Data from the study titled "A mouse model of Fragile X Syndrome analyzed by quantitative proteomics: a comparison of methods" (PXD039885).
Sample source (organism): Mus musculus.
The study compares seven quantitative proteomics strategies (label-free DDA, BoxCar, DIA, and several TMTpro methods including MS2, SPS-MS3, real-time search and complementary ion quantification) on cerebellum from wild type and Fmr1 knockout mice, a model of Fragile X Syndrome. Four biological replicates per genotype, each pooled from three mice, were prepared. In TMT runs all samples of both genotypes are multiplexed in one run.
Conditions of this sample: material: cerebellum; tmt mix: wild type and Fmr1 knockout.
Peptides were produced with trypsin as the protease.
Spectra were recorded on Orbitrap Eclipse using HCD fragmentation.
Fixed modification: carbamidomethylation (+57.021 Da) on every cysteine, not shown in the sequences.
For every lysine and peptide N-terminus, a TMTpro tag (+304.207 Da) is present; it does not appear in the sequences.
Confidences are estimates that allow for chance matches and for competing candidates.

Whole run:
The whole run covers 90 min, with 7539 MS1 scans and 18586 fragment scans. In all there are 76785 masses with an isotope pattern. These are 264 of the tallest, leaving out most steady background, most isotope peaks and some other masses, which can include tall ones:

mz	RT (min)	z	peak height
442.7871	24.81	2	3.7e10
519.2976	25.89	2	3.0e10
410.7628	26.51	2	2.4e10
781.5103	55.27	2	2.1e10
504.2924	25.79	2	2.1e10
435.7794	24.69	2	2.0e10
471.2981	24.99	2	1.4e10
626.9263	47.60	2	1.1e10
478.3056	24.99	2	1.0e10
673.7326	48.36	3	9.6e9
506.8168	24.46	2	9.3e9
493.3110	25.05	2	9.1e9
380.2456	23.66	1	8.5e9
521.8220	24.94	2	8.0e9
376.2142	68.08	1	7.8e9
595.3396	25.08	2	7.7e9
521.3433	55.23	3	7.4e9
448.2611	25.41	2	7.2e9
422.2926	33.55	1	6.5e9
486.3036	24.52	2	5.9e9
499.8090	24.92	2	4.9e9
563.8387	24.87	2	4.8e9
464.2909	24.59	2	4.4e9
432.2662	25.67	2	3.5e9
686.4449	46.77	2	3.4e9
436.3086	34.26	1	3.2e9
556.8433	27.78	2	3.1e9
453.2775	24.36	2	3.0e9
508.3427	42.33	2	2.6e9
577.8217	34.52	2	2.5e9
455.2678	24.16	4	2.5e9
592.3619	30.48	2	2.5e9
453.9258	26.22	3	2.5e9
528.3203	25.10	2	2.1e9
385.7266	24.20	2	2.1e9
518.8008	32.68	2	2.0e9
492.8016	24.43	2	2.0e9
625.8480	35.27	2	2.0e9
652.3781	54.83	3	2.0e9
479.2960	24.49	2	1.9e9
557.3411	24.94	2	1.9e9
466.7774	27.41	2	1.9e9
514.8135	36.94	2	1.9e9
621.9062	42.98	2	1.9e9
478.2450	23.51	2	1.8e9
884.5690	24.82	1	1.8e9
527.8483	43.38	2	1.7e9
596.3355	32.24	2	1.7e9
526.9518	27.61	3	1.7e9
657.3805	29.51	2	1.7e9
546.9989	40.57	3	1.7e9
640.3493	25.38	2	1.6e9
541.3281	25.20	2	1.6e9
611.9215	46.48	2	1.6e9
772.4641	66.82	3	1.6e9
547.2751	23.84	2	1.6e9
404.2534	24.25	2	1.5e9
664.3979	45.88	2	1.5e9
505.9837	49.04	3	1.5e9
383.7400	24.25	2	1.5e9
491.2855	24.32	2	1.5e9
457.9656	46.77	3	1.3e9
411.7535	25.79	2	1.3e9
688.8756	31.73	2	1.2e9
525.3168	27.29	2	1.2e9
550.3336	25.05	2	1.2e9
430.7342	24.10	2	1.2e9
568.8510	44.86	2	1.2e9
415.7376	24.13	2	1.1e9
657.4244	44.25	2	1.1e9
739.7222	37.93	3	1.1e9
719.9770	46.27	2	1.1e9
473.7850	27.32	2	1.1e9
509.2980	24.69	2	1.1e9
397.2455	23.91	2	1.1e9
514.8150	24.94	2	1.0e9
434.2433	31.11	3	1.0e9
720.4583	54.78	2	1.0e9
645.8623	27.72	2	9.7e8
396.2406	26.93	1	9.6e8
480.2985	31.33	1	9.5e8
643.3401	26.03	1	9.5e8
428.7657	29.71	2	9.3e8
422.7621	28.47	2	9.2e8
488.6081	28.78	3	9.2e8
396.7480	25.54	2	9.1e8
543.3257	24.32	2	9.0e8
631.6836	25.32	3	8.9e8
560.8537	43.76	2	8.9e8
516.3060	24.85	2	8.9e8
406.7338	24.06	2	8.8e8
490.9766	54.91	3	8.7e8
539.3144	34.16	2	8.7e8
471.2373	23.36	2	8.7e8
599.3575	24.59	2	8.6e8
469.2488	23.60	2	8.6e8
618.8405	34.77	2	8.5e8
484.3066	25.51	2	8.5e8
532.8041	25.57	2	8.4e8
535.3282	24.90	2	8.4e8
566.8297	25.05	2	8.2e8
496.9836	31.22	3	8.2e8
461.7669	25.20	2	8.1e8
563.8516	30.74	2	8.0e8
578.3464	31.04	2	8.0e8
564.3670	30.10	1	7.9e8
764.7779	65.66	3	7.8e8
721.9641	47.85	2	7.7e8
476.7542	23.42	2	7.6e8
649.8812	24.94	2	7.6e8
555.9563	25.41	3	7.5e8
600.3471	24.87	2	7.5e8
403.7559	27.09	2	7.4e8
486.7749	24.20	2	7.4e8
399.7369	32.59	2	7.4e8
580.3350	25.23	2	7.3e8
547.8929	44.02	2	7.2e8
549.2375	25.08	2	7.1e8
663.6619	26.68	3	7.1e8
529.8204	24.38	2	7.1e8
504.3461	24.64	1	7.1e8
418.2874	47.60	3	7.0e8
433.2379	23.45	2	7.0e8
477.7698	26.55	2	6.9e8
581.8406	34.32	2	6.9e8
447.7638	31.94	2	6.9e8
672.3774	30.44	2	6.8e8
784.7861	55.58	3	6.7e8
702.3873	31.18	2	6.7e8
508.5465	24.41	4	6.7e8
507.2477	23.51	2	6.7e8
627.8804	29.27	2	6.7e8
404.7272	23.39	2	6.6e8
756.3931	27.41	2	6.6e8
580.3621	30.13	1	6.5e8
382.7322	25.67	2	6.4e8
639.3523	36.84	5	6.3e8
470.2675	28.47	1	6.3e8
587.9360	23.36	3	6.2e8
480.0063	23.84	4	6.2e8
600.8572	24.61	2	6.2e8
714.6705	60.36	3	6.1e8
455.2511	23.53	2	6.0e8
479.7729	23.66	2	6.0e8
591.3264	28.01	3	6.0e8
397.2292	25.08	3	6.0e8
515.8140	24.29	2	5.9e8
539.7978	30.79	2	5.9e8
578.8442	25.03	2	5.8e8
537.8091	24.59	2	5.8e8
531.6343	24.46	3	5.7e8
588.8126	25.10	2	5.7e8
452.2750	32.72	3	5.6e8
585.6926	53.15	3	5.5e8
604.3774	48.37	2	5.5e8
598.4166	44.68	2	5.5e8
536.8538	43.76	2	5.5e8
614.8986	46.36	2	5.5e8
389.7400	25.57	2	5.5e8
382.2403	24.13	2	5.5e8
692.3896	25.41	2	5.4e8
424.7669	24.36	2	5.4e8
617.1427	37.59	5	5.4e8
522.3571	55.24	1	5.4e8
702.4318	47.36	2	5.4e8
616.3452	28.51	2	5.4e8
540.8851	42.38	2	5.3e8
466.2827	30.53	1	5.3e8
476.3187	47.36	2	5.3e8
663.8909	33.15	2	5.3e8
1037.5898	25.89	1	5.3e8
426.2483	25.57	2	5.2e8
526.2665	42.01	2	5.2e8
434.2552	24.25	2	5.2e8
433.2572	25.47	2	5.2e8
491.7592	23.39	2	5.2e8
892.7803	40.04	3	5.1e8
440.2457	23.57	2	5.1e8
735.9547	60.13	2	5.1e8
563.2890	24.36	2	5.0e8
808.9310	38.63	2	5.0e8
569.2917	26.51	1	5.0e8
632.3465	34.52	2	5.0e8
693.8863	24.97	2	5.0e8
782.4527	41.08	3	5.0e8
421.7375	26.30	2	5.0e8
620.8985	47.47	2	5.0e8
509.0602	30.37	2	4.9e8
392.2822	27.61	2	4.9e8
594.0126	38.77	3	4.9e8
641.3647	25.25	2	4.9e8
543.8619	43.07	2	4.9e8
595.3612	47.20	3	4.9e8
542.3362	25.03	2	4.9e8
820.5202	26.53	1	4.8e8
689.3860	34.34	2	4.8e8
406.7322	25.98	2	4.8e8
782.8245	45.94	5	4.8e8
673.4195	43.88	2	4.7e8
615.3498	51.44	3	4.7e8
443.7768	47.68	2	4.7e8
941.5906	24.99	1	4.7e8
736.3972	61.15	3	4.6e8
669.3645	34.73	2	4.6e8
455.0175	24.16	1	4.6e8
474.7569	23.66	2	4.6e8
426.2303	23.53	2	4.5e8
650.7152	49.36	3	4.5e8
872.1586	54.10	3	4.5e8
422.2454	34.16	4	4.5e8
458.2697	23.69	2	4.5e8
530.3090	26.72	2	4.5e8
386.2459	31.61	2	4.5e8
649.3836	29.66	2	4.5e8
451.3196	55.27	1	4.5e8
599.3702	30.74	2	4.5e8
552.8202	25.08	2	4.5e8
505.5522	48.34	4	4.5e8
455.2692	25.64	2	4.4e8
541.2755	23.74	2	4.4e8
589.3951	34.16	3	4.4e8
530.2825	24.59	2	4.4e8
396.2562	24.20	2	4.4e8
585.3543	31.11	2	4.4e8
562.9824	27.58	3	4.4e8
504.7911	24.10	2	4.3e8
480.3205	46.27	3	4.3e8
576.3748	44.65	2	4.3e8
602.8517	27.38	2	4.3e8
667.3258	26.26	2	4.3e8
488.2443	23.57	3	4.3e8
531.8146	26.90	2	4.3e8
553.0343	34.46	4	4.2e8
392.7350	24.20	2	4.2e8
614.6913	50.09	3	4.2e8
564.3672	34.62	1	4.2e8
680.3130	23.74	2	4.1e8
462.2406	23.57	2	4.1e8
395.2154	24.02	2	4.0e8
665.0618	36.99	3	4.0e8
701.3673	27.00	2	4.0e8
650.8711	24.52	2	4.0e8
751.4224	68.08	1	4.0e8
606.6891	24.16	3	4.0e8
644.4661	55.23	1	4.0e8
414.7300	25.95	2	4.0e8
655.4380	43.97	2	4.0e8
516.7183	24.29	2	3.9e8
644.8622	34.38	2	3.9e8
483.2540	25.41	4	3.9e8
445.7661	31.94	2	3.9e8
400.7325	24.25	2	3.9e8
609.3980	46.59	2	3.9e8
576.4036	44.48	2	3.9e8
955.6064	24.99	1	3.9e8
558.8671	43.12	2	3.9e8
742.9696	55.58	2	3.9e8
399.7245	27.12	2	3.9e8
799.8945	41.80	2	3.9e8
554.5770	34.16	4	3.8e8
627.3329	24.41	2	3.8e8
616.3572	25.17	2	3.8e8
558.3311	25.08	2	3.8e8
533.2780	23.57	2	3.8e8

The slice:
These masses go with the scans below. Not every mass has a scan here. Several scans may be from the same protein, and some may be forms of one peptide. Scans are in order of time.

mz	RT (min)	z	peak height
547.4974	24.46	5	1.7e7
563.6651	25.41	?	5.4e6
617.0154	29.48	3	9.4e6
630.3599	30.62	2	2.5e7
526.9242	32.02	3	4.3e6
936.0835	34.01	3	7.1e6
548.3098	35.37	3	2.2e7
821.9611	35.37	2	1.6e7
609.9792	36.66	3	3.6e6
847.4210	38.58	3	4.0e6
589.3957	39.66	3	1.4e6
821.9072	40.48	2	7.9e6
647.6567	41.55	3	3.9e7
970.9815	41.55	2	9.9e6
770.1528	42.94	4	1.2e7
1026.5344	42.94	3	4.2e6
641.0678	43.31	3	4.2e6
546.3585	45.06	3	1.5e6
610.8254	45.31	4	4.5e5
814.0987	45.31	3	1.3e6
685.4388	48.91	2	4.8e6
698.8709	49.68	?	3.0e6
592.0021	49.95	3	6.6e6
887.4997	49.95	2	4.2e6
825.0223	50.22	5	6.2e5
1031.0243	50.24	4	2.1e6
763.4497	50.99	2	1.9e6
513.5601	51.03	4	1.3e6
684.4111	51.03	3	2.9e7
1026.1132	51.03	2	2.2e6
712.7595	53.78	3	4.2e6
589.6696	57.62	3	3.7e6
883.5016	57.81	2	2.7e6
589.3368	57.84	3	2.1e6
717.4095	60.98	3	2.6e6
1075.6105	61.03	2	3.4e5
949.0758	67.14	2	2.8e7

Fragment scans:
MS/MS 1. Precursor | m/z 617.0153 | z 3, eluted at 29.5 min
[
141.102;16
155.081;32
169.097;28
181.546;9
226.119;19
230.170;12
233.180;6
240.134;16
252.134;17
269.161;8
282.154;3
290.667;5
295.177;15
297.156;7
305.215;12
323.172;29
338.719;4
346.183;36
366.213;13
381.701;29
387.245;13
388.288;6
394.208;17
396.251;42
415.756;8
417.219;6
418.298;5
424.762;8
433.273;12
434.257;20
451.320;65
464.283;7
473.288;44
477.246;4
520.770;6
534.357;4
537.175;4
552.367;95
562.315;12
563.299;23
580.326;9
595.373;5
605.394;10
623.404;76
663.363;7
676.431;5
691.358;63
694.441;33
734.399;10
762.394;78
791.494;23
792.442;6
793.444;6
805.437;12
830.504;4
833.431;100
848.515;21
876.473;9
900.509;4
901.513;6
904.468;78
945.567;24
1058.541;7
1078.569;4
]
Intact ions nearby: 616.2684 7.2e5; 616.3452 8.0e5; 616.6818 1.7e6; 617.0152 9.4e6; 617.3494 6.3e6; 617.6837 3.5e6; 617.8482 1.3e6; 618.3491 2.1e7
Likeliest peptide: Q[Deamidated]EQAAAPGPAATK, probable
Source protein: Cell cycle exit and neuronal differentiation protein 1 (Cend1, Q9JKC6)
Identified fragments: 451.320 is y1, 552.367 is y2, 623.404 is y3, 694.441 is y4, 791.494 is y5, 396.251 is y5^2, 848.515 is y6, 424.762 is y6^2, 945.567 is y7, 473.288 is y7^2, 434.257 is b1, 563.299 is b2, 691.358 is b3, 762.394 is b4, 833.431 is b5, 904.468 is b6, 1058.541 is b8, 534.357 is y2-H2O, 605.394 is y3-H2O, 676.431 is y4-H2O, 338.719 is y4-H2O^2, 387.245 is y5-H2O^2, 830.504 is y6-H2O, 415.756 is y6-H2O^2, 464.283 is y7-H2O^2, 663.363 is a3, 734.399 is a4, 805.437 is a5, 876.473 is a6, 141.102 is int. AP-CO, 155.081 is int. PG, 169.097 is int. AP, 226.119 is int. APG, 240.134 is int. AAP, 252.134 is int. PGP, 297.156 is int. AAPG, 323.172 is int. APGP, 394.208 is int. PGPAA, 305.215 is whole tag

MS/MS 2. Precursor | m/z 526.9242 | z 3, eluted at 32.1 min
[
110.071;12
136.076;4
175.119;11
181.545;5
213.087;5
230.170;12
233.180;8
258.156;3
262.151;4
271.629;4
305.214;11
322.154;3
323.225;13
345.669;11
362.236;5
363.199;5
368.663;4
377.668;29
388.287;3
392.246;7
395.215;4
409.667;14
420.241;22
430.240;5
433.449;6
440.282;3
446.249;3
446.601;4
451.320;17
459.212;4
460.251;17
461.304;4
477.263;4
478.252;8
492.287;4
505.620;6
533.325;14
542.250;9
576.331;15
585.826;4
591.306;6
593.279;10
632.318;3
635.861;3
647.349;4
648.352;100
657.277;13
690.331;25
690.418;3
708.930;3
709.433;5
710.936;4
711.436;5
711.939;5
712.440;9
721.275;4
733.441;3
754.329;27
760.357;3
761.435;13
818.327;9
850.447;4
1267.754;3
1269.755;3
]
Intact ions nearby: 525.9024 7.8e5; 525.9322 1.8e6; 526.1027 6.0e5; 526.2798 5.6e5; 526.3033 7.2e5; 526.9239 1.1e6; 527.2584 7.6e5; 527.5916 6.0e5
Likeliest peptide: DLDLPDM[Oxidation]HM[Oxidation]R, confident
Source protein: Polyhomeotic-like protein 2 (Phc2, Q9QWH1)
Identified fragments: 175.119 is y1, 322.154 is y2, 459.212 is y3, 721.275 is y5, 818.327 is y6, 409.667 is y6^2, 420.241 is b1, 533.325 is b2, 648.352 is b3, 761.435 is b4, 258.156 is y2-CH4SO, 395.215 is y3-CH4SO, 542.250 is y4-CH4SO, 657.277 is y5-CH4SO, 754.329 is y6-CH4SO, 377.668 is y6-CH4SO^2, 392.246 is a1, 733.441 is a4, 110.071 is immonium H, 305.214 is whole tag

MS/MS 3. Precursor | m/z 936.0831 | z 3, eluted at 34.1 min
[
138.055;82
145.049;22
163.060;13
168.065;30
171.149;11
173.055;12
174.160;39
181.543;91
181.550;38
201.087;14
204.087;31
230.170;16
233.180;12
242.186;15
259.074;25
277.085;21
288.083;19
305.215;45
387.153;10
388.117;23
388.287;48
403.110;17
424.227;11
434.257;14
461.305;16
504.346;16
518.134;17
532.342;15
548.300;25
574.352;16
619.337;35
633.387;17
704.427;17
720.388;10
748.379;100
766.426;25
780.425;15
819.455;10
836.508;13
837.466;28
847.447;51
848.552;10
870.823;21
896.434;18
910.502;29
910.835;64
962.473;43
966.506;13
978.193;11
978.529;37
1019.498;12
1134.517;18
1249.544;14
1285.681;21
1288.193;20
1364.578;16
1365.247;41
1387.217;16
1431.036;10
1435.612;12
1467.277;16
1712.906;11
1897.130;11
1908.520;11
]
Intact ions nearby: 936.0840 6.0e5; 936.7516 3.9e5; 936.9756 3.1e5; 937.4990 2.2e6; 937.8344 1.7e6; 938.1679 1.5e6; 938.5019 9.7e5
Likeliest peptide: ENAEVDGDDDAEEM[Oxidation]EAKAED, confident
Source protein: Eukaryotic translation initiation factor 2 subunit 1 (Eif2s1, Q6ZWX6)
Identified fragments: 766.426 is y4, 837.466 is y5, 966.506 is y6, 434.257 is b1, 548.300 is b2, 619.337 is b3, 748.379 is b4, 847.447 is b5, 962.473 is b6, 1019.498 is b7, 1134.517 is b8, 1249.544 is b9, 1364.578 is b10, 1435.612 is b11, 819.455 is y5-H2O, 720.388 is a4, 288.083 is int. DGD, 387.153 is int. VDGD, 403.110 is int. DGDD, 633.387 is int. EAK, 704.427 is int. EAKA, 780.425 is int. M[Oxidation]EAK, 305.215 is whole tag

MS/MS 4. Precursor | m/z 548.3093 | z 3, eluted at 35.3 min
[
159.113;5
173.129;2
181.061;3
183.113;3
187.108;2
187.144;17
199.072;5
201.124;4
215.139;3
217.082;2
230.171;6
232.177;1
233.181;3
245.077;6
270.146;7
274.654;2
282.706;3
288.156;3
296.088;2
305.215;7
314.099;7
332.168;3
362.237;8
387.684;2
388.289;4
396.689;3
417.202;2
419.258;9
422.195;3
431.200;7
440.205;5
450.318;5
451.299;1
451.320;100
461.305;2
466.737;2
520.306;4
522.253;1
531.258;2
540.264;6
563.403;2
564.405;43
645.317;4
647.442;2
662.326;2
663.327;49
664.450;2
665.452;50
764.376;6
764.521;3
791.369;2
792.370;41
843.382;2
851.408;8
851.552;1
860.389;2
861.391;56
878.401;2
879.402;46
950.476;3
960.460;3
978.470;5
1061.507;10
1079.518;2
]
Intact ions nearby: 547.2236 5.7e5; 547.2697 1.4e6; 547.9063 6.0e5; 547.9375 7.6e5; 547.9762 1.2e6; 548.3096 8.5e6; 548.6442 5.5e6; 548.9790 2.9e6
Likeliest peptide: GGEDESVTLK, confident
Source protein: Rho GTPase-activating protein 26 (Arhgap26, Q6ZQ82)
Identified fragments: 451.320 is y1, 564.405 is y2, 282.706 is y2^2, 665.452 is y3, 764.521 is y4, 851.552 is y5, 362.237 is b1, 419.258 is b2, 663.327 is b4, 792.370 is b5, 879.402 is b6, 978.470 is b7, 1079.518 is b8, 647.442 is y3-H2O, 645.317 is b4-H2O, 861.391 is b6-H2O, 960.460 is b7-H2O, 1061.507 is b8-H2O, 520.306 is a3, 764.376 is a5, 851.408 is a6, 950.476 is a7, 159.113 is int. SV-CO, 173.129 is int. VT-CO, 183.113 is int. VT-H2O, 187.108 is int. SV, 187.144 is int. TL-CO, 199.072 is int. ES-H2O, 201.124 is int. VT, 215.139 is int. TL, 217.082 is int. ES, 245.077 is int. ED, 270.146 is int. SVT-H2O, 288.156 is int. SVT, 305.215 is whole tag

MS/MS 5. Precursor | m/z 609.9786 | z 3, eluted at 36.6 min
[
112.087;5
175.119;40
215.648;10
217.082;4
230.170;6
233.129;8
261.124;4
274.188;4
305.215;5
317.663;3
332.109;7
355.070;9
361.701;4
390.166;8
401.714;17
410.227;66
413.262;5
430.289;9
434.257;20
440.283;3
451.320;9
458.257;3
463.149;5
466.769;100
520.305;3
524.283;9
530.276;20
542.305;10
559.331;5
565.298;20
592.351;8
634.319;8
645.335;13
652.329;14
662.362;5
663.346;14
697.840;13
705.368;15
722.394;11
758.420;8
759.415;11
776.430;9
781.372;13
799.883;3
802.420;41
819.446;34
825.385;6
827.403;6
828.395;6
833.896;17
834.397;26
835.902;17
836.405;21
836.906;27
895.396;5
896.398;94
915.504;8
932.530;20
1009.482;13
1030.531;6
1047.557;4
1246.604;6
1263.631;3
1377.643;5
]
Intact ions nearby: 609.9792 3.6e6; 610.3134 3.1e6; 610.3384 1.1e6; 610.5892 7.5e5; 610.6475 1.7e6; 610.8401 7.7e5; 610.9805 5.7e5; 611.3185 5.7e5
Likeliest peptide: EMSEDLPYEVRR, confident
Source protein: Aspartoacylase (Aspa, Q8R3P0)
Identified fragments: 175.119 is y1, 430.289 is y3, 215.648 is y3^2, 559.331 is y4, 722.394 is y5, 361.701 is y5^2, 819.446 is y6, 410.227 is y6^2, 932.530 is y7, 466.769 is y7^2, 1047.557 is y8, 524.283 is y8^2, 1263.631 is y10, 697.840 is y11^2, 434.257 is b1, 565.298 is b2, 652.329 is b3, 781.372 is b4, 896.398 is b5, 1009.482 is b6, 827.403 is b11^2, 413.262 is y3-NH3, 542.305 is y4-NH3, 705.368 is y5-NH3, 802.420 is y6-NH3, 401.714 is y6-NH3^2, 915.504 is y7-NH3, 458.257 is y7-NH3^2, 1030.531 is y8-NH3, 1246.604 is y10-NH3, 1377.643 is y11-NH3, 634.319 is b3-H2O, 217.082 is int. SE, 233.129 is int. PY-CO, 261.124 is int. PY, 332.109 is int. SED, 390.166 is int. PYE, 463.149 is int. MSED, 645.335 is int. PYEVR, 112.087 is immonium R-NH3, 305.215 is whole tag

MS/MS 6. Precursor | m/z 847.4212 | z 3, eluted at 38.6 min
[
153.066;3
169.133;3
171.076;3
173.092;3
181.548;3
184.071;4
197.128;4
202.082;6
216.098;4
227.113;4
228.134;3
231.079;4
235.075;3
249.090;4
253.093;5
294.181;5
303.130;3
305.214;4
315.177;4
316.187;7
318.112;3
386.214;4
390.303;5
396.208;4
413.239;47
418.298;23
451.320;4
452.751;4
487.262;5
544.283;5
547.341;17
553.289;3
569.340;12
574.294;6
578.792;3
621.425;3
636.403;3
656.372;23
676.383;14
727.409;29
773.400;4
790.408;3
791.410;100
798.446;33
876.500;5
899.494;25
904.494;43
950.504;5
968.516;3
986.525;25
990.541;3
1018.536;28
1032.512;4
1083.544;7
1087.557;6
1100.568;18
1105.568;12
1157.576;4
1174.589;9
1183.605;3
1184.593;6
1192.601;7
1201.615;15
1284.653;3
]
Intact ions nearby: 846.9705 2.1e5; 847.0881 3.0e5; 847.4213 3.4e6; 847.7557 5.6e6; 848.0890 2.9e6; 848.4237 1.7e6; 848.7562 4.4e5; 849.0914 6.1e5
Likeliest peptide: LEEDINSSM[Oxidation]TNSTAASRPPVT, confident
Source protein: Poly(rC)-binding protein 1 (Pcbp1, P60335)
Identified fragments: 316.187 is y3, 413.239 is y4, 569.340 is y5, 656.372 is y6, 727.409 is y7, 798.446 is y8, 899.494 is y9, 986.525 is y10, 1100.568 is y11, 1201.615 is y12, 418.298 is b1, 547.341 is b2, 676.383 is b3, 791.410 is b4, 904.494 is b5, 1018.536 is b6, 1105.568 is b7, 1192.601 is b8, 968.516 is y10-H2O, 1083.544 is y11-NH3, 1183.605 is y12-H2O, 1184.593 is y12-NH3, 1284.653 is y13-CH4SO, 773.400 is b4-H2O, 1087.557 is b7-H2O, 1174.589 is b8-H2O, 390.303 is a1, 876.500 is a5, 990.541 is a6, 169.133 is int. PV-CO, 173.092 is int. TA, 184.071 is int. NS-H2O, 197.128 is int. PV, 202.082 is int. NS, 216.098 is int. TN, 228.134 is int. IN, 231.079 is int. M[Oxidation]T-H2O, 235.075 is int. SM[Oxidation], 249.090 is int. M[Oxidation]T, 294.181 is int. PPV, 303.130 is int. TNS, 315.177 is int. ASR, 386.214 is int. AASR, 305.214 is whole tag

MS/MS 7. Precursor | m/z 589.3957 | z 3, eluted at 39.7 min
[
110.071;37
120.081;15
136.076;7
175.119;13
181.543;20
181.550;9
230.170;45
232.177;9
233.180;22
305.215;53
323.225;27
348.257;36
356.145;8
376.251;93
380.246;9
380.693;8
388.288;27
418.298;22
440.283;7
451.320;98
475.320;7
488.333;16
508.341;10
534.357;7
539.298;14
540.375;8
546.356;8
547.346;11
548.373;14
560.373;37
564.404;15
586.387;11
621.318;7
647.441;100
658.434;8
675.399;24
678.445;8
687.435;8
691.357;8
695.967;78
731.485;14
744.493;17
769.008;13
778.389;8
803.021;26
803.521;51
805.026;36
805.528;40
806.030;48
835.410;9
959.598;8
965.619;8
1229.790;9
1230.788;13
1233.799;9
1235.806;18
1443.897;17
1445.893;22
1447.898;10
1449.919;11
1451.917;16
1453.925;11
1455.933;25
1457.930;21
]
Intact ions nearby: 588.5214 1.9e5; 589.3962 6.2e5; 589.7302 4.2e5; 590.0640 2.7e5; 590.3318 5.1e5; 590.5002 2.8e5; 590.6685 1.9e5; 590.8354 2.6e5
Likeliest peptide: APLTKPVK, confident
Source protein: Cell cycle exit and neuronal differentiation protein 1 (Cend1, Q9JKC6)
Identified fragments: 451.320 is y1, 647.441 is y3, 540.375 is y4^2, 695.967 is y7^2, 376.251 is b1, 586.387 is b3, 687.435 is b4, 560.373 is b5^2, 658.434 is b7^2, 348.257 is a1, 744.493 is int. PLTK, 305.215 is whole tag

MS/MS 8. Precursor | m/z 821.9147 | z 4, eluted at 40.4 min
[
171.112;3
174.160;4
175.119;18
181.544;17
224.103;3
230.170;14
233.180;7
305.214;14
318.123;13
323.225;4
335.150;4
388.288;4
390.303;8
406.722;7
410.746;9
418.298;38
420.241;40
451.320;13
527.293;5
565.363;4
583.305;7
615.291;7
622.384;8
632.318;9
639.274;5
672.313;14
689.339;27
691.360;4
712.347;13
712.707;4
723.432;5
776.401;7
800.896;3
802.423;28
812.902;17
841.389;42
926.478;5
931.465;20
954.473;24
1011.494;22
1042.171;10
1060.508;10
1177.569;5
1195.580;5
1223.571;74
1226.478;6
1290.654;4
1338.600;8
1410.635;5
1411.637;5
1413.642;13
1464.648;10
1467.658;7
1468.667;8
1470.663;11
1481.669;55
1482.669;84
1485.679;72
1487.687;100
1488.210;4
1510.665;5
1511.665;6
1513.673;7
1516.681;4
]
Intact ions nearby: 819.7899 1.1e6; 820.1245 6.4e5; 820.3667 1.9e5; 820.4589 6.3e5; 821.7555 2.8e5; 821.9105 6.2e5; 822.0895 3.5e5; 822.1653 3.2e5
Likeliest peptide: ADAELCADKEEQFELDREPTPGR, possible
Source protein: General transcription factor 3C polypeptide 1 (Gtf3c1, Q8K284), if the peptide is right
Identified fragments: 175.119 is y1, 527.293 is y5, 406.722 is y7^2, 691.360 is b4, 305.214 is whole tag
Probably co-isolated: DYEEIGPSICR (2+), giving 335.150 is y2, 583.305 is b2, 632.318 is y5, 689.339 is y6, 712.347 is b3, 802.423 is y7, 841.389 is b4, 931.465 is y8, 954.473 is b5, 1011.494 is b6, 1060.508 is y9, 1195.580 is b8, 1223.571 is y10

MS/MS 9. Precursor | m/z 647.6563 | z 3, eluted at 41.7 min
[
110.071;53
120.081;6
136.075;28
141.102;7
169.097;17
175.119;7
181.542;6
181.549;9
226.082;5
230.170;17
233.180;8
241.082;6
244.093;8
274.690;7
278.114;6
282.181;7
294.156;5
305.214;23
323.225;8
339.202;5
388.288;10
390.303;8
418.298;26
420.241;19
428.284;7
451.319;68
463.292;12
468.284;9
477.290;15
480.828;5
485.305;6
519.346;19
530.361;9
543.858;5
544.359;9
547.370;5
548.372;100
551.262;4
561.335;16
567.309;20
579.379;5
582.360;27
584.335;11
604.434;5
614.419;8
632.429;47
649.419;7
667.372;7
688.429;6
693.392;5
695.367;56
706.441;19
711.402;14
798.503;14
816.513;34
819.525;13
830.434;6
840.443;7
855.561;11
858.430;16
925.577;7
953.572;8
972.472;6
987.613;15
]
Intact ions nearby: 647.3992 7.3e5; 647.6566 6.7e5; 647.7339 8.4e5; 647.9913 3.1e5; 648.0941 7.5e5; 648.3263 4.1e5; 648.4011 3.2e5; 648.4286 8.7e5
Likeliest peptide: DFQYNEEEMK, confident
Source protein: V-type proton ATPase subunit C 1 (Atp6v1c1, Q9Z1G3)
Identified fragments: 451.319 is y1, 582.360 is y2, 711.402 is y3, 840.443 is y4, 420.241 is b1, 567.309 is b2, 695.367 is b3, 858.430 is b4, 972.472 is b5, 693.392 is y3-H2O, 667.372 is a3, 830.434 is a4, 120.081 is immonium F, 136.075 is immonium Y, 305.214 is whole tag

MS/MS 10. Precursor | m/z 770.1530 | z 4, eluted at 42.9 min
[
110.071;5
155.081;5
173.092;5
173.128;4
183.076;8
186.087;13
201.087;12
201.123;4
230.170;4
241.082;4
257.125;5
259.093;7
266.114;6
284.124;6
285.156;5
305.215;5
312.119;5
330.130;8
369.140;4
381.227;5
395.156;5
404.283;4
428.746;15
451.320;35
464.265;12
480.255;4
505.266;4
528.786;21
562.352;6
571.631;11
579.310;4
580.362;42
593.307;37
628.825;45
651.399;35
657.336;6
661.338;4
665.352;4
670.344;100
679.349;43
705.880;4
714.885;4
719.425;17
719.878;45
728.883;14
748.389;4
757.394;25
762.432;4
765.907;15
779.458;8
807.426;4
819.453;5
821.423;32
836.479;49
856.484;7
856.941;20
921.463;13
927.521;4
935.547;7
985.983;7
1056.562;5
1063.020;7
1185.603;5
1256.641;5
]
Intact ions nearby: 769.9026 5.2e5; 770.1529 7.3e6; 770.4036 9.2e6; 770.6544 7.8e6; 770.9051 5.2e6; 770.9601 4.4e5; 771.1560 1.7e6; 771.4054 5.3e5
Likeliest peptide: VTVDHAEEATVGQAEEATVGQAEK, confident
Source protein: A-kinase anchor protein 5 (Akap5, D3YVF0)
Identified fragments: 451.320 is y1, 580.362 is y2, 651.399 is y3, 779.458 is y4, 836.479 is y5, 935.547 is y6, 404.283 is b1, 719.425 is b4, 856.484 is b5, 428.746 is b5^2, 927.521 is b6, 464.265 is b6^2, 1056.562 is b7, 528.786 is b7^2, 1185.603 is b8, 593.307 is b8^2, 1256.641 is b9, 628.825 is b9^2, 679.349 is b10^2, 728.883 is b11^2, 757.394 is b12^2, 821.423 is b13^2, 856.941 is b14^2, 921.463 is b15^2, 985.983 is b16^2, 562.352 is y2-H2O, 762.432 is y4-NH3, 381.227 is y4-H2O^2, 819.453 is y5-NH3, 670.344 is b10-H2O^2, 719.878 is b11-H2O^2, 748.389 is b12-H2O^2, 1063.020 is b18-H2O^2, 155.081 is int. AT-H2O, 173.092 is int. AT, 173.128 is int. TV-CO, 183.076 is int. AE-H2O, 186.087 is int. GQ, 201.087 is int. AE, 201.123 is int. TV, 241.082 is int. EE-H2O, 257.125 is int. GQA, 259.093 is int. EE, 285.156 is int. VGQ, 312.119 is int. AEE-H2O, 330.130 is int. AEE, 110.071 is immonium H, 305.215 is whole tag

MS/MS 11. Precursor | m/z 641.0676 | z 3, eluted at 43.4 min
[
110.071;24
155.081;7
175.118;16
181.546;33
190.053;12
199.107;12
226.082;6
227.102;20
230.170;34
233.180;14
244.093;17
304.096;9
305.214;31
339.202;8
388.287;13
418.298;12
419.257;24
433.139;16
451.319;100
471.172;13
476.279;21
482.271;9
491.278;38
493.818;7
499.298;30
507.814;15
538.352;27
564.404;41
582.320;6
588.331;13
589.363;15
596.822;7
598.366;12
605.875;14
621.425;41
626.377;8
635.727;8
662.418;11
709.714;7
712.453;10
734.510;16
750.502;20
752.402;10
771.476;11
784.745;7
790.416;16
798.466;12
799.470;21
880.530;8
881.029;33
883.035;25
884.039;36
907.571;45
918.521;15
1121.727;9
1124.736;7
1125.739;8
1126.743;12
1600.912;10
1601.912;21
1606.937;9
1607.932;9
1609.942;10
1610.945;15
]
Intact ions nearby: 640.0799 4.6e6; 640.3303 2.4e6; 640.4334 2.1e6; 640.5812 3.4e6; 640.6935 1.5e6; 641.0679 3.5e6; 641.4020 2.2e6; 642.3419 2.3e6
Likeliest peptide: NYKPVIVPGLGR, confident
Source protein: General transcription factor 3C polypeptide 1 (Gtf3c1, Q8K284)
Identified fragments: 175.118 is y1, 499.298 is y5, 598.366 is y6, 907.571 is y9, 419.257 is b1, 582.320 is b2, 507.814 is b3^2, 605.875 is b5^2, 662.418 is b6^2, 482.271 is y5-NH3, 305.214 is whole tag

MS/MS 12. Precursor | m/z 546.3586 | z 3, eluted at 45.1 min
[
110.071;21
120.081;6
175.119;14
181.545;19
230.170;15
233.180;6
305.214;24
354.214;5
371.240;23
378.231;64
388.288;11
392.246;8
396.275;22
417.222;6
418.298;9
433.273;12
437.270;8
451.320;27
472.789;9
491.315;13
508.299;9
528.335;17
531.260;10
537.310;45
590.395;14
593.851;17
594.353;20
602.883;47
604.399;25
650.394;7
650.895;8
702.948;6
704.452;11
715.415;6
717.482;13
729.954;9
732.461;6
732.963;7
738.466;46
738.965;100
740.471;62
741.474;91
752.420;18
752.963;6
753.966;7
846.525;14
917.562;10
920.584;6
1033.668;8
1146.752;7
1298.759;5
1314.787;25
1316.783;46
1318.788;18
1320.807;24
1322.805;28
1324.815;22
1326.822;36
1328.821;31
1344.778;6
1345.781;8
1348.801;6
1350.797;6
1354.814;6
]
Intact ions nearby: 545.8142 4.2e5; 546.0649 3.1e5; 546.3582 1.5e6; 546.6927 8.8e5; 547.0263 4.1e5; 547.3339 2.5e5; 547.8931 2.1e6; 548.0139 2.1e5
Likeliest peptide: SVLLEAIRK, probable
Source protein: Actin-binding protein WASF1 (Wasf1, Q8R5H6)
Identified fragments: 451.320 is y1, 396.275 is y4^2, 920.584 is y5, 1033.668 is y6, 1146.752 is y7, 392.246 is b1, 491.315 is b2, 604.399 is b3, 717.482 is b4, 846.525 is b5, 917.562 is b6, 590.395 is y2-NH3, 305.214 is whole tag

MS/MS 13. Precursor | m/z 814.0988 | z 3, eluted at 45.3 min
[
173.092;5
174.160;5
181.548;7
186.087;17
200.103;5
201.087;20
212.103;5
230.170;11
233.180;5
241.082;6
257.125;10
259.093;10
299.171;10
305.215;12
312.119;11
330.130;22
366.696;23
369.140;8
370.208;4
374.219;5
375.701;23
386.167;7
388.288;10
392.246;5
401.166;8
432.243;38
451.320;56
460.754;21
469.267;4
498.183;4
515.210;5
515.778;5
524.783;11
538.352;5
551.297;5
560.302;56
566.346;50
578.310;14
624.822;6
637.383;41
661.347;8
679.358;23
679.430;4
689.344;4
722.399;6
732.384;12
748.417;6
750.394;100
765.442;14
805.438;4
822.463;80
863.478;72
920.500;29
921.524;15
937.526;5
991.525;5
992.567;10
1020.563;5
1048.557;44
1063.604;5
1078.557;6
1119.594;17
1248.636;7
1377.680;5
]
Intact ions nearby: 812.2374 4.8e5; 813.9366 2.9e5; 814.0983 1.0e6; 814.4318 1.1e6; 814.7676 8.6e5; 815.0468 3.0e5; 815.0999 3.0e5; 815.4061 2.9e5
Likeliest peptide: SGETALGQAEEAAVGQADK, confident
Source protein: A-kinase anchor protein 5 (Akap5, D3YVF0)
Identified fragments: 451.320 is y1, 566.346 is y2, 637.383 is y3, 765.442 is y4, 822.463 is y5, 921.524 is y6, 992.567 is y7, 1063.604 is y8, 661.347 is y10^2, 392.246 is b1, 578.310 is b3, 679.358 is b4, 750.394 is b5, 863.478 is b6, 920.500 is b7, 1048.557 is b8, 1119.594 is b9, 1248.636 is b10, 1377.680 is b11, 748.417 is y4-NH3, 374.219 is y4-H2O^2, 805.438 is y5-NH3, 560.302 is b3-H2O, 732.384 is b5-H2O, 722.399 is a5, 1020.563 is a8, 173.092 is int. TA, 186.087 is int. GQ, 200.103 is int. QA, 201.087 is int. AE, 241.082 is int. EE-H2O, 257.125 is int. GQA, 259.093 is int. EE, 299.171 is int. LGQ, 312.119 is int. AEE-H2O, 330.130 is int. AEE, 370.208 is int. ALGQ, 386.167 is int. GQAE, 401.166 is int. AEEA, 305.215 is whole tag

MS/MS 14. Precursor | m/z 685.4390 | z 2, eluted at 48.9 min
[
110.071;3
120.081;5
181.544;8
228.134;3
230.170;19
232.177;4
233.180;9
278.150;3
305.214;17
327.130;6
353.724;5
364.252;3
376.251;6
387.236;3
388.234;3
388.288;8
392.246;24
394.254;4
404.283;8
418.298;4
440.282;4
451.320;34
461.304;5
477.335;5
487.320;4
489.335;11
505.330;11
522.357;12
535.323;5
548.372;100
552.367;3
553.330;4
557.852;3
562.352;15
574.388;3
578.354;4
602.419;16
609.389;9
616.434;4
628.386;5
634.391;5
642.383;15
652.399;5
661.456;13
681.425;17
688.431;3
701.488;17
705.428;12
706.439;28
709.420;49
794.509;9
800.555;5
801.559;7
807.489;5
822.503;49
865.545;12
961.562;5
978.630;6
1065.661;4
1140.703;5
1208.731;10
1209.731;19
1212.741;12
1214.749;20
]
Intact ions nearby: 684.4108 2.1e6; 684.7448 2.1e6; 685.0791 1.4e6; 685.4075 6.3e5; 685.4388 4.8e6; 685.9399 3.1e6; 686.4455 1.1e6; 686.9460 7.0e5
Likeliest peptide: SIGFLPK, confident
Source protein: General transcription factor 3C polypeptide 1 (Gtf3c1, Q8K284)
Identified fragments: 451.320 is y1, 548.372 is y2, 661.456 is y3, 865.545 is y5, 978.630 is y6, 392.246 is b1, 505.330 is b2, 562.352 is b3, 709.420 is b4, 822.503 is b5, 487.320 is b2-H2O, 364.252 is a1, 477.335 is a2, 681.425 is a4, 794.509 is a5, 120.081 is immonium F, 305.214 is whole tag
Probably co-isolated: ALIVVQQGMTPSAK (3+), giving 489.335 is b2, 522.357 is y2, 602.419 is b3, 609.389 is y3, 701.488 is b4, 706.439 is y4, 800.555 is b5, 807.489 is y5

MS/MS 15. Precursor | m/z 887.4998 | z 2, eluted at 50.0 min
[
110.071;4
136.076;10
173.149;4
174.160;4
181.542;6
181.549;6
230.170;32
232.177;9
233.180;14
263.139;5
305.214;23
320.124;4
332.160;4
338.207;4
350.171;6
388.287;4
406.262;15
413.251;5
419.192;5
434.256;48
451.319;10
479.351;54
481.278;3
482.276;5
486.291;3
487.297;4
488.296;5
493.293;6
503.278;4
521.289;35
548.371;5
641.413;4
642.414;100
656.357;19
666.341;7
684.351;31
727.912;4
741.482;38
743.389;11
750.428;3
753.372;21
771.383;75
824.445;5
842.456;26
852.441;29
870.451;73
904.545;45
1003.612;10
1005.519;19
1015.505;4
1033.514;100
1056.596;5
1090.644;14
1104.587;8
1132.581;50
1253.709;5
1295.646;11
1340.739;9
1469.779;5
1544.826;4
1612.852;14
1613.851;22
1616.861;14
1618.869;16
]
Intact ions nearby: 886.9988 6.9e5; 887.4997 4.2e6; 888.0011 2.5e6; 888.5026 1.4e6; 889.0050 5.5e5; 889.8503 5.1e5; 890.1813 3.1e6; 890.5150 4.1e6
Likeliest peptide: ESYSIYIYK, confident
Source protein: Histone H2B type 1-A (H2bc1, P70696)
Identified fragments: 451.319 is y1, 1003.612 is y5, 1090.644 is y6, 1253.709 is y7, 1340.739 is y8, 434.256 is b1, 521.289 is b2, 684.351 is b3, 771.383 is b4, 503.278 is b2-H2O, 666.341 is b3-H2O, 753.372 is b4-H2O, 406.262 is a1, 493.293 is a2, 656.357 is a3, 743.389 is a4, 136.076 is immonium Y, 305.214 is whole tag

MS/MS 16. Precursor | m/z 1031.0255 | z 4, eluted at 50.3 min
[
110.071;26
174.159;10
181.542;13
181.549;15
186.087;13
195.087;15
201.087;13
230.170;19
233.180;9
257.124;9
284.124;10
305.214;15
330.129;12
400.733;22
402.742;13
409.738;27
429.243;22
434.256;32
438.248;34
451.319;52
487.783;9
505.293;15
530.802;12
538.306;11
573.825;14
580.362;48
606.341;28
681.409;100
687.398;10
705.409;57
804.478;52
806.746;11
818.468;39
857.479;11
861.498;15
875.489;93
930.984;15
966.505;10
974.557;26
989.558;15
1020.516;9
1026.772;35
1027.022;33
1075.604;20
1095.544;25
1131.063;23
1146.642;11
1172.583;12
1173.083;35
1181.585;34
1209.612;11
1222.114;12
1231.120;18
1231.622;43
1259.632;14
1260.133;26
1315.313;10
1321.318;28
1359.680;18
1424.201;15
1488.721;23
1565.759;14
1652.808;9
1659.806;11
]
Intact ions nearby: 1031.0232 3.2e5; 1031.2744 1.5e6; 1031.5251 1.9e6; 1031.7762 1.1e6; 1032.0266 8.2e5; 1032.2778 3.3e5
Likeliest peptide: EATVVGQAEEATVDRAEEATVGQAEEATVGHTEK, confident
Source protein: A-kinase anchor protein 5 (Akap5, D3YVF0)
Identified fragments: 451.319 is y1, 580.362 is y2, 681.409 is y3, 818.468 is y4, 409.738 is y4^2, 875.489 is y5, 438.248 is y5^2, 974.557 is y6, 487.783 is y6^2, 1075.604 is y7, 538.306 is y7^2, 1146.642 is y8, 573.825 is y8^2, 1172.583 is y31^3, 434.256 is b1, 505.293 is b2, 606.341 is b3, 705.409 is b4, 804.478 is b5, 861.498 is b6, 989.558 is b7, 930.984 is b15^2, 966.505 is b16^2, 1095.544 is b18^2, 1131.063 is b19^2, 1181.585 is b20^2, 1231.120 is b21^2, 1259.632 is b22^2, 400.733 is y4-H2O^2, 857.479 is y5-H2O, 429.243 is y5-H2O^2, 687.398 is b4-H2O, 1173.083 is b20-NH3^2, 1222.114 is b21-H2O^2, 1565.759 is b28-NH3^2, 1026.772 is prec-NH3^4, 186.087 is int. GQ, 195.087 is int. GH, 201.087 is int. AE, 257.124 is int. GQA, 330.129 is int. AEE, 110.071 is immonium H, 305.214 is whole tag, 1027.022 is prec-NH3^4 iso1, 1231.622 is b21^2 iso1, 1260.133 is b22^2 iso1

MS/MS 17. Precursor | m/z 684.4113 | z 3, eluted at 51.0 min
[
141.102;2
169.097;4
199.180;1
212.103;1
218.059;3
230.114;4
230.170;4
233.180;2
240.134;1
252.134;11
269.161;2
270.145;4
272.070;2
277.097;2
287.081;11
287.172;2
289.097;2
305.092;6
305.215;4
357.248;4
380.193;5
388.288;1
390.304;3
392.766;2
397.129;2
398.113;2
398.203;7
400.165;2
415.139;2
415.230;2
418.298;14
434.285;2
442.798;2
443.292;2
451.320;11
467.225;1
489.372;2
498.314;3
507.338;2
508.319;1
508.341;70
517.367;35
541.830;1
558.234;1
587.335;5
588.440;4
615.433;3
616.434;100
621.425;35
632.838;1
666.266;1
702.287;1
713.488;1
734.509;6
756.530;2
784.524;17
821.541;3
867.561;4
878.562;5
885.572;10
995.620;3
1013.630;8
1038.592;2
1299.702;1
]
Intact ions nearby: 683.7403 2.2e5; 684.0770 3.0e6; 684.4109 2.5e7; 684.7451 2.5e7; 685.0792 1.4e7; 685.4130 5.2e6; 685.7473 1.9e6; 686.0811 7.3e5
Likeliest peptide: LVVPATQCGSLIGK, confident
Source protein: Poly(rC)-binding protein 1 (Pcbp1, P60335)
Identified fragments: 451.320 is y1, 508.341 is y2, 621.425 is y3, 734.509 is y4, 821.541 is y5, 878.562 is y6, 1038.592 is y7, 418.298 is b1, 517.367 is b2, 616.434 is b3, 713.488 is b4, 784.524 is b5, 885.572 is b6, 1013.630 is b7, 867.561 is b6-H2O, 995.620 is b7-H2O, 1299.702 is b10-H2O, 390.304 is a1, 489.372 is a2, 588.440 is a3, 756.530 is a5, 141.102 is int. PA-CO, 169.097 is int. PA, 212.103 is int. TQ-H2O, 218.059 is int. CG, 230.114 is int. TQ, 252.134 is int. PAT-H2O, 270.145 is int. PAT, 287.081 is int. CGS-H2O, 289.097 is int. QC, 305.092 is int. CGS, 398.203 is int. PATQ, 558.234 is int. PATQC, 305.215 is whole tag

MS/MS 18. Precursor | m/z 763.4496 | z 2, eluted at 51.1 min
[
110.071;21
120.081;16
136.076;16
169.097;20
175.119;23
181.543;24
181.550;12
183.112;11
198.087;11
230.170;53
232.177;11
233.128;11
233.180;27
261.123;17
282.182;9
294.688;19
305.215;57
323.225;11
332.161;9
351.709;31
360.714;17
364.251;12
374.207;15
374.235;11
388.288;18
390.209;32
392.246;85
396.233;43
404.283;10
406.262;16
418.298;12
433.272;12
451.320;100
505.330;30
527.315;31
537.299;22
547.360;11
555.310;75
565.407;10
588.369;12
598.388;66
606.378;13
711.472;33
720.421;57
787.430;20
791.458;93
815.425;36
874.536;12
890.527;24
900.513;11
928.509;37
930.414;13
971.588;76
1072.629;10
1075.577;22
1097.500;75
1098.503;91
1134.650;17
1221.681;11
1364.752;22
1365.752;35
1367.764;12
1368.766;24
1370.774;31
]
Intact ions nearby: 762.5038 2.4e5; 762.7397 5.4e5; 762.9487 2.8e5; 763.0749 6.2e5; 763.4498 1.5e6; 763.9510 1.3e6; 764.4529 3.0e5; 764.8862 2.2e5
Likeliest peptide: SYPYLFK, confident
Source protein: Serine/threonine-protein kinase SMG1 (Smg1, Q8BKX6)
Identified fragments: 451.320 is y1, 598.388 is y2, 711.472 is y3, 874.536 is y4, 971.588 is y5, 1134.650 is y6, 392.246 is b1, 555.310 is b2, 815.425 is b4, 928.509 is b5, 1075.577 is b6, 537.299 is b2-H2O, 364.251 is a1, 527.315 is a2, 787.430 is a4, 900.513 is a5, 374.207 is int. PYL, 120.081 is immonium F, 136.076 is immonium Y, 305.215 is whole tag

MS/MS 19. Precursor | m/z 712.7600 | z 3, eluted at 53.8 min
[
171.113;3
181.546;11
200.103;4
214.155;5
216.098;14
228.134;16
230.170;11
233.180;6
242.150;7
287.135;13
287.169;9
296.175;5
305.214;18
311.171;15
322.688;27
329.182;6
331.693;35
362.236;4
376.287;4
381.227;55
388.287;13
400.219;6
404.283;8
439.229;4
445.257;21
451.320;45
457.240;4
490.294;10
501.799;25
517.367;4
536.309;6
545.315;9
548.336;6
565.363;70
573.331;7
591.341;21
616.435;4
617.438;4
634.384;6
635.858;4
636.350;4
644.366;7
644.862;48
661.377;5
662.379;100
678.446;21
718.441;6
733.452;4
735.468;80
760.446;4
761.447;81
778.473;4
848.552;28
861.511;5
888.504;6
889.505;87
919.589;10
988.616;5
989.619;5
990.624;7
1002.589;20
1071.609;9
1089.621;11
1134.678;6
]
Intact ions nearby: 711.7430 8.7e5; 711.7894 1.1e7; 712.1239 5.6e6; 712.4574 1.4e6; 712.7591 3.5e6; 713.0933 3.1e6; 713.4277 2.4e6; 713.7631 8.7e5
Likeliest peptide: GQTAVQISQALGLNK, confident
Source protein: Leukocyte elastase inhibitor (Serpinb9, O08797)
Identified fragments: 451.320 is y1, 565.363 is y2, 678.446 is y3, 735.468 is y4, 848.552 is y5, 919.589 is y6, 1134.678 is y8, 362.236 is b1, 490.294 is b2, 591.341 is b3, 662.379 is b4, 761.447 is b5, 889.505 is b6, 1002.589 is b7, 1089.621 is b8, 548.336 is y2-NH3, 718.441 is y4-NH3, 573.331 is b3-H2O, 644.366 is b4-H2O, 1071.609 is b8-H2O, 634.384 is a4, 733.452 is a5, 861.511 is a6, 171.113 is int. AV, 200.103 is int. QA, 214.155 is int. QI-CO, 216.098 is int. SQ, 228.134 is int. VQ, 242.150 is int. QI, 287.135 is int. SQA, 311.171 is int. QIS-H2O, 329.182 is int. QIS, 400.219 is int. QTAV, 457.240 is int. QISQ, 305.214 is whole tag

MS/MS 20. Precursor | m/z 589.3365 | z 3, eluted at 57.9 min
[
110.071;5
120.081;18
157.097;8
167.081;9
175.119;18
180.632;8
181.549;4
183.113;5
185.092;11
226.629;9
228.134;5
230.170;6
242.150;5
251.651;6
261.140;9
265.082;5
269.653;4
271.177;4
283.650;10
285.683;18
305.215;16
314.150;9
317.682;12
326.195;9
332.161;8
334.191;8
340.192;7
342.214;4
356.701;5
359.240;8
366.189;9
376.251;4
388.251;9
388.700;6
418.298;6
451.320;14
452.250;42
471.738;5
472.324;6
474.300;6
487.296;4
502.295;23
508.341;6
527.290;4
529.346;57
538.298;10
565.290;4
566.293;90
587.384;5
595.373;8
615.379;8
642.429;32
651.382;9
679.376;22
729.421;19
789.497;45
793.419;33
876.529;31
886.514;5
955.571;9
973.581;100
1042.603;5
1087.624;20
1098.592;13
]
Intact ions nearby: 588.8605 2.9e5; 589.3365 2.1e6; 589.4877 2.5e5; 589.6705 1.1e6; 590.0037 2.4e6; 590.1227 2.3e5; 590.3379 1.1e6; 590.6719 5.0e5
Likeliest peptide: M[Oxidation]NLNPSFLGIALR, confident
Source protein: Polyisoprenoid diphosphate/phosphate phosphohydrolase PLPP6 (Plpp6, Q9D4F2)
Identified fragments: 175.119 is y1, 359.240 is y3, 472.324 is y4, 529.346 is y5, 642.429 is y6, 789.497 is y7, 876.529 is y8, 973.581 is y9, 487.296 is y9^2, 1087.624 is y10, 452.250 is b1, 566.293 is b2, 679.376 is b3, 793.419 is b4, 271.177 is y2-NH3, 342.214 is y3-NH3, 955.571 is y9-H2O, 502.295 is b2-CH4SO, 615.379 is b3-CH4SO, 729.421 is b4-CH4SO, 538.298 is a2, 651.382 is a3, 157.097 is int. PS-CO, 167.081 is int. PS-H2O, 185.092 is int. PS, 228.134 is int. NL, 242.150 is int. GIA, 314.150 is int. PSF-H2O, 332.161 is int. PSF, 120.081 is immonium F, 305.215 is whole tag

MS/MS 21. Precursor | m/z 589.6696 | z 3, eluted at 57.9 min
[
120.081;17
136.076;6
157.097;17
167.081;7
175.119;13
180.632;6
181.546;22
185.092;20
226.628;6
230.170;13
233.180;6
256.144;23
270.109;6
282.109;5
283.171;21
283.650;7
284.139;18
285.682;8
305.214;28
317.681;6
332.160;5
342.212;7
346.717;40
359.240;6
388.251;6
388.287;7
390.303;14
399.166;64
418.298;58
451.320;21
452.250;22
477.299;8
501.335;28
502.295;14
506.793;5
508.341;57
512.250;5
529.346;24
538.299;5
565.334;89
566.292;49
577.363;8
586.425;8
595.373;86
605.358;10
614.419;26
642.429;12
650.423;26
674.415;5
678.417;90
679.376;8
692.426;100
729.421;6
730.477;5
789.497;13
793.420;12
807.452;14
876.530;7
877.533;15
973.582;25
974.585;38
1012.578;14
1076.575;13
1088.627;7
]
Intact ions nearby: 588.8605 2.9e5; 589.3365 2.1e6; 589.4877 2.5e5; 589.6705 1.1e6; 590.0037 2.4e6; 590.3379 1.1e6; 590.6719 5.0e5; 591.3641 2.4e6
Likeliest peptide: M[Oxidation]NLNPSFLGIALR picked at isotope +1, confident
Source protein: Polyisoprenoid diphosphate/phosphate phosphohydrolase PLPP6 (Plpp6, Q9D4F2)
Identified fragments: 175.119 is y1, 359.240 is y3, 529.346 is y5, 642.429 is y6, 789.497 is y7, 876.530 is y8, 973.582 is y9, 452.250 is b1, 566.292 is b2, 679.376 is b3, 793.420 is b4, 342.212 is y3-NH3, 502.295 is b2-CH4SO, 729.421 is b4-CH4SO, 538.299 is a2, 120.081 is immonium F, 305.214 is whole tag, 877.533 is y8 iso1, 974.585 is y9 iso1

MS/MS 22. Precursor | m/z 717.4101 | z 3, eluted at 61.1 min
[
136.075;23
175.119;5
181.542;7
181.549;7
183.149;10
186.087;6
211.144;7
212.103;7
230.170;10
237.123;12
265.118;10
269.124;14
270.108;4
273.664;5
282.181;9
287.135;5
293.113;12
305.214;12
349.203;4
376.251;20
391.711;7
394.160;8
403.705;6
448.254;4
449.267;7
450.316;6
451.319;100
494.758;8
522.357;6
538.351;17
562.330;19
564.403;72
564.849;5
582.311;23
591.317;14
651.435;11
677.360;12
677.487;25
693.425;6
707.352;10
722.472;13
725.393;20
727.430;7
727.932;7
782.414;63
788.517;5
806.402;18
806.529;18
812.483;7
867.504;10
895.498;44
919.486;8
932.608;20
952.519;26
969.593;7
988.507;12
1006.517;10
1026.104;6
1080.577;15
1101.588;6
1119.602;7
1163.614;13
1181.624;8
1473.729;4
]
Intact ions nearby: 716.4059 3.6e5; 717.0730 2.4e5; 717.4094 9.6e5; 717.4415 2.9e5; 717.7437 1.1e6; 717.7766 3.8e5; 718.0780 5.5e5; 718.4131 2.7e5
Likeliest peptide: AWYGLGQTYEILK, confident
Source protein: Cell division cycle protein 23 homolog (Cdc23, Q8BGZ4)
Identified fragments: 451.319 is y1, 564.403 is y2, 677.487 is y3, 806.529 is y4, 969.593 is y5, 376.251 is b1, 562.330 is b2, 725.393 is b3, 782.414 is b4, 895.498 is b5, 952.519 is b6, 1080.577 is b7, 1181.624 is b8, 1473.729 is b10, 788.517 is y4-H2O, 1163.614 is b8-H2O, 867.504 is a5, 186.087 is int. GQ, 237.123 is int. TY-CO, 265.118 is int. TY, 269.124 is int. GQT-H2O, 287.135 is int. GQT, 293.113 is int. YE, 394.160 is int. TYE, 136.075 is immonium Y, 305.214 is whole tag

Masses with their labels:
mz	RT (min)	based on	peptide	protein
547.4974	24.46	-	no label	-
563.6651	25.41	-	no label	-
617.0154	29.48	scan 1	Q[Deamidated]EQAAAPGPAATK	Cend1
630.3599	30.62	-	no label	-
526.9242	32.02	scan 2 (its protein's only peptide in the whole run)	DLDLPDM[Oxidation]HM[Oxidation]R	Phc2 (rests on one peptide)
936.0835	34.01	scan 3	ENAEVDGDDDAEEM[Oxidation]EAKAED	Eif2s1
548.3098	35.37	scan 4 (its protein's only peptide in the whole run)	GGEDESVTLK	Arhgap26 (rests on one peptide)
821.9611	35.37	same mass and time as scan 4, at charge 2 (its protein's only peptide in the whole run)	GGEDESVTLK	Arhgap26 (rests on one peptide)
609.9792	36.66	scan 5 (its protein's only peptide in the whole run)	EMSEDLPYEVRR	Aspa (rests on one peptide)
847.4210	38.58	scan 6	LEEDINSSM[Oxidation]TNSTAASRPPVT	Pcbp1
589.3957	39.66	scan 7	APLTKPVK	Cend1
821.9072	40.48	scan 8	ADAELCADKEEQFELDREPTPGR (only a guess)	Gtf3c1, if the peptide is right
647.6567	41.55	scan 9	DFQYNEEEMK	Atp6v1c1
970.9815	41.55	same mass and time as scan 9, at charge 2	DFQYNEEEMK	Atp6v1c1
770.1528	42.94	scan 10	VTVDHAEEATVGQAEEATVGQAEK	Akap5
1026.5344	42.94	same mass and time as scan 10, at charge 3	VTVDHAEEATVGQAEEATVGQAEK	Akap5
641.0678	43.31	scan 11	NYKPVIVPGLGR	Gtf3c1
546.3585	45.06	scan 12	SVLLEAIRK	Wasf1
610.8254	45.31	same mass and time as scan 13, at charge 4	SGETALGQAEEAAVGQADK	Akap5
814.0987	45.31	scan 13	SGETALGQAEEAAVGQADK	Akap5
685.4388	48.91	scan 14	SIGFLPK	Gtf3c1
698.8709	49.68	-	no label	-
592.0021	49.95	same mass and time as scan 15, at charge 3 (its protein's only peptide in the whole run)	ESYSIYIYK	H2bc1 (rests on one peptide)
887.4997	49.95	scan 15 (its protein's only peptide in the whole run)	ESYSIYIYK	H2bc1 (rests on one peptide)
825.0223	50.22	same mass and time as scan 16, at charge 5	EATVVGQAEEATVDRAEEATVGQAEEATVGHTEK	Akap5
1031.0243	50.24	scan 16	EATVVGQAEEATVDRAEEATVGQAEEATVGHTEK	Akap5
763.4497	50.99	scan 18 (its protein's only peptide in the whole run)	SYPYLFK	Smg1 (rests on one peptide)
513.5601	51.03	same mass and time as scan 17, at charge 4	LVVPATQCGSLIGK	Pcbp1
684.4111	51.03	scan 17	LVVPATQCGSLIGK	Pcbp1
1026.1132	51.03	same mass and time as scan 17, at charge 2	LVVPATQCGSLIGK	Pcbp1
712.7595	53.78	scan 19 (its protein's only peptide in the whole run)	GQTAVQISQALGLNK	Serpinb9 (rests on one peptide)
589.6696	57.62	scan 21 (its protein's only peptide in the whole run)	M[Oxidation]NLNPSFLGIALR picked at isotope +1	Plpp6 (rests on one peptide)
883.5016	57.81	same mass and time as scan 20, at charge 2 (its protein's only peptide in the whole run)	M[Oxidation]NLNPSFLGIALR	Plpp6 (rests on one peptide)
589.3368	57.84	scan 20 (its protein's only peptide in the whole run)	M[Oxidation]NLNPSFLGIALR	Plpp6 (rests on one peptide)
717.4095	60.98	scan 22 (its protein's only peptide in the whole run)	AWYGLGQTYEILK	Cdc23 (rests on one peptide)
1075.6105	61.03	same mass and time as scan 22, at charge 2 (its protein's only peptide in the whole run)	AWYGLGQTYEILK	Cdc23 (rests on one peptide)
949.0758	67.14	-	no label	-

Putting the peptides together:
- Scans 1 and 7: 2 peptides of Cell cycle exit and neuronal differentiation protein 1 (Cend1, Q9JKC6). These scans cover residues 34-41 and 49-61 of its 149 residues.
- Scans 6 and 17: 2 peptides of Poly(rC)-binding protein 1 (Pcbp1, P60335). These scans cover residues 79-99 and 102-115 of its 356 residues.
- Scans 10, 13 and 16: 3 peptides of A-kinase anchor protein 5 (Akap5, D3YVF0). These scans cover residues 299-317, 425-458 and 539-562 of its 745 residues.
- Scans 11 and 14: 2 peptides of General transcription factor 3C polypeptide 1 (Gtf3c1, Q8K284). These scans cover residues 778-796 of its 2101 residues. Scan 8 may belong here too.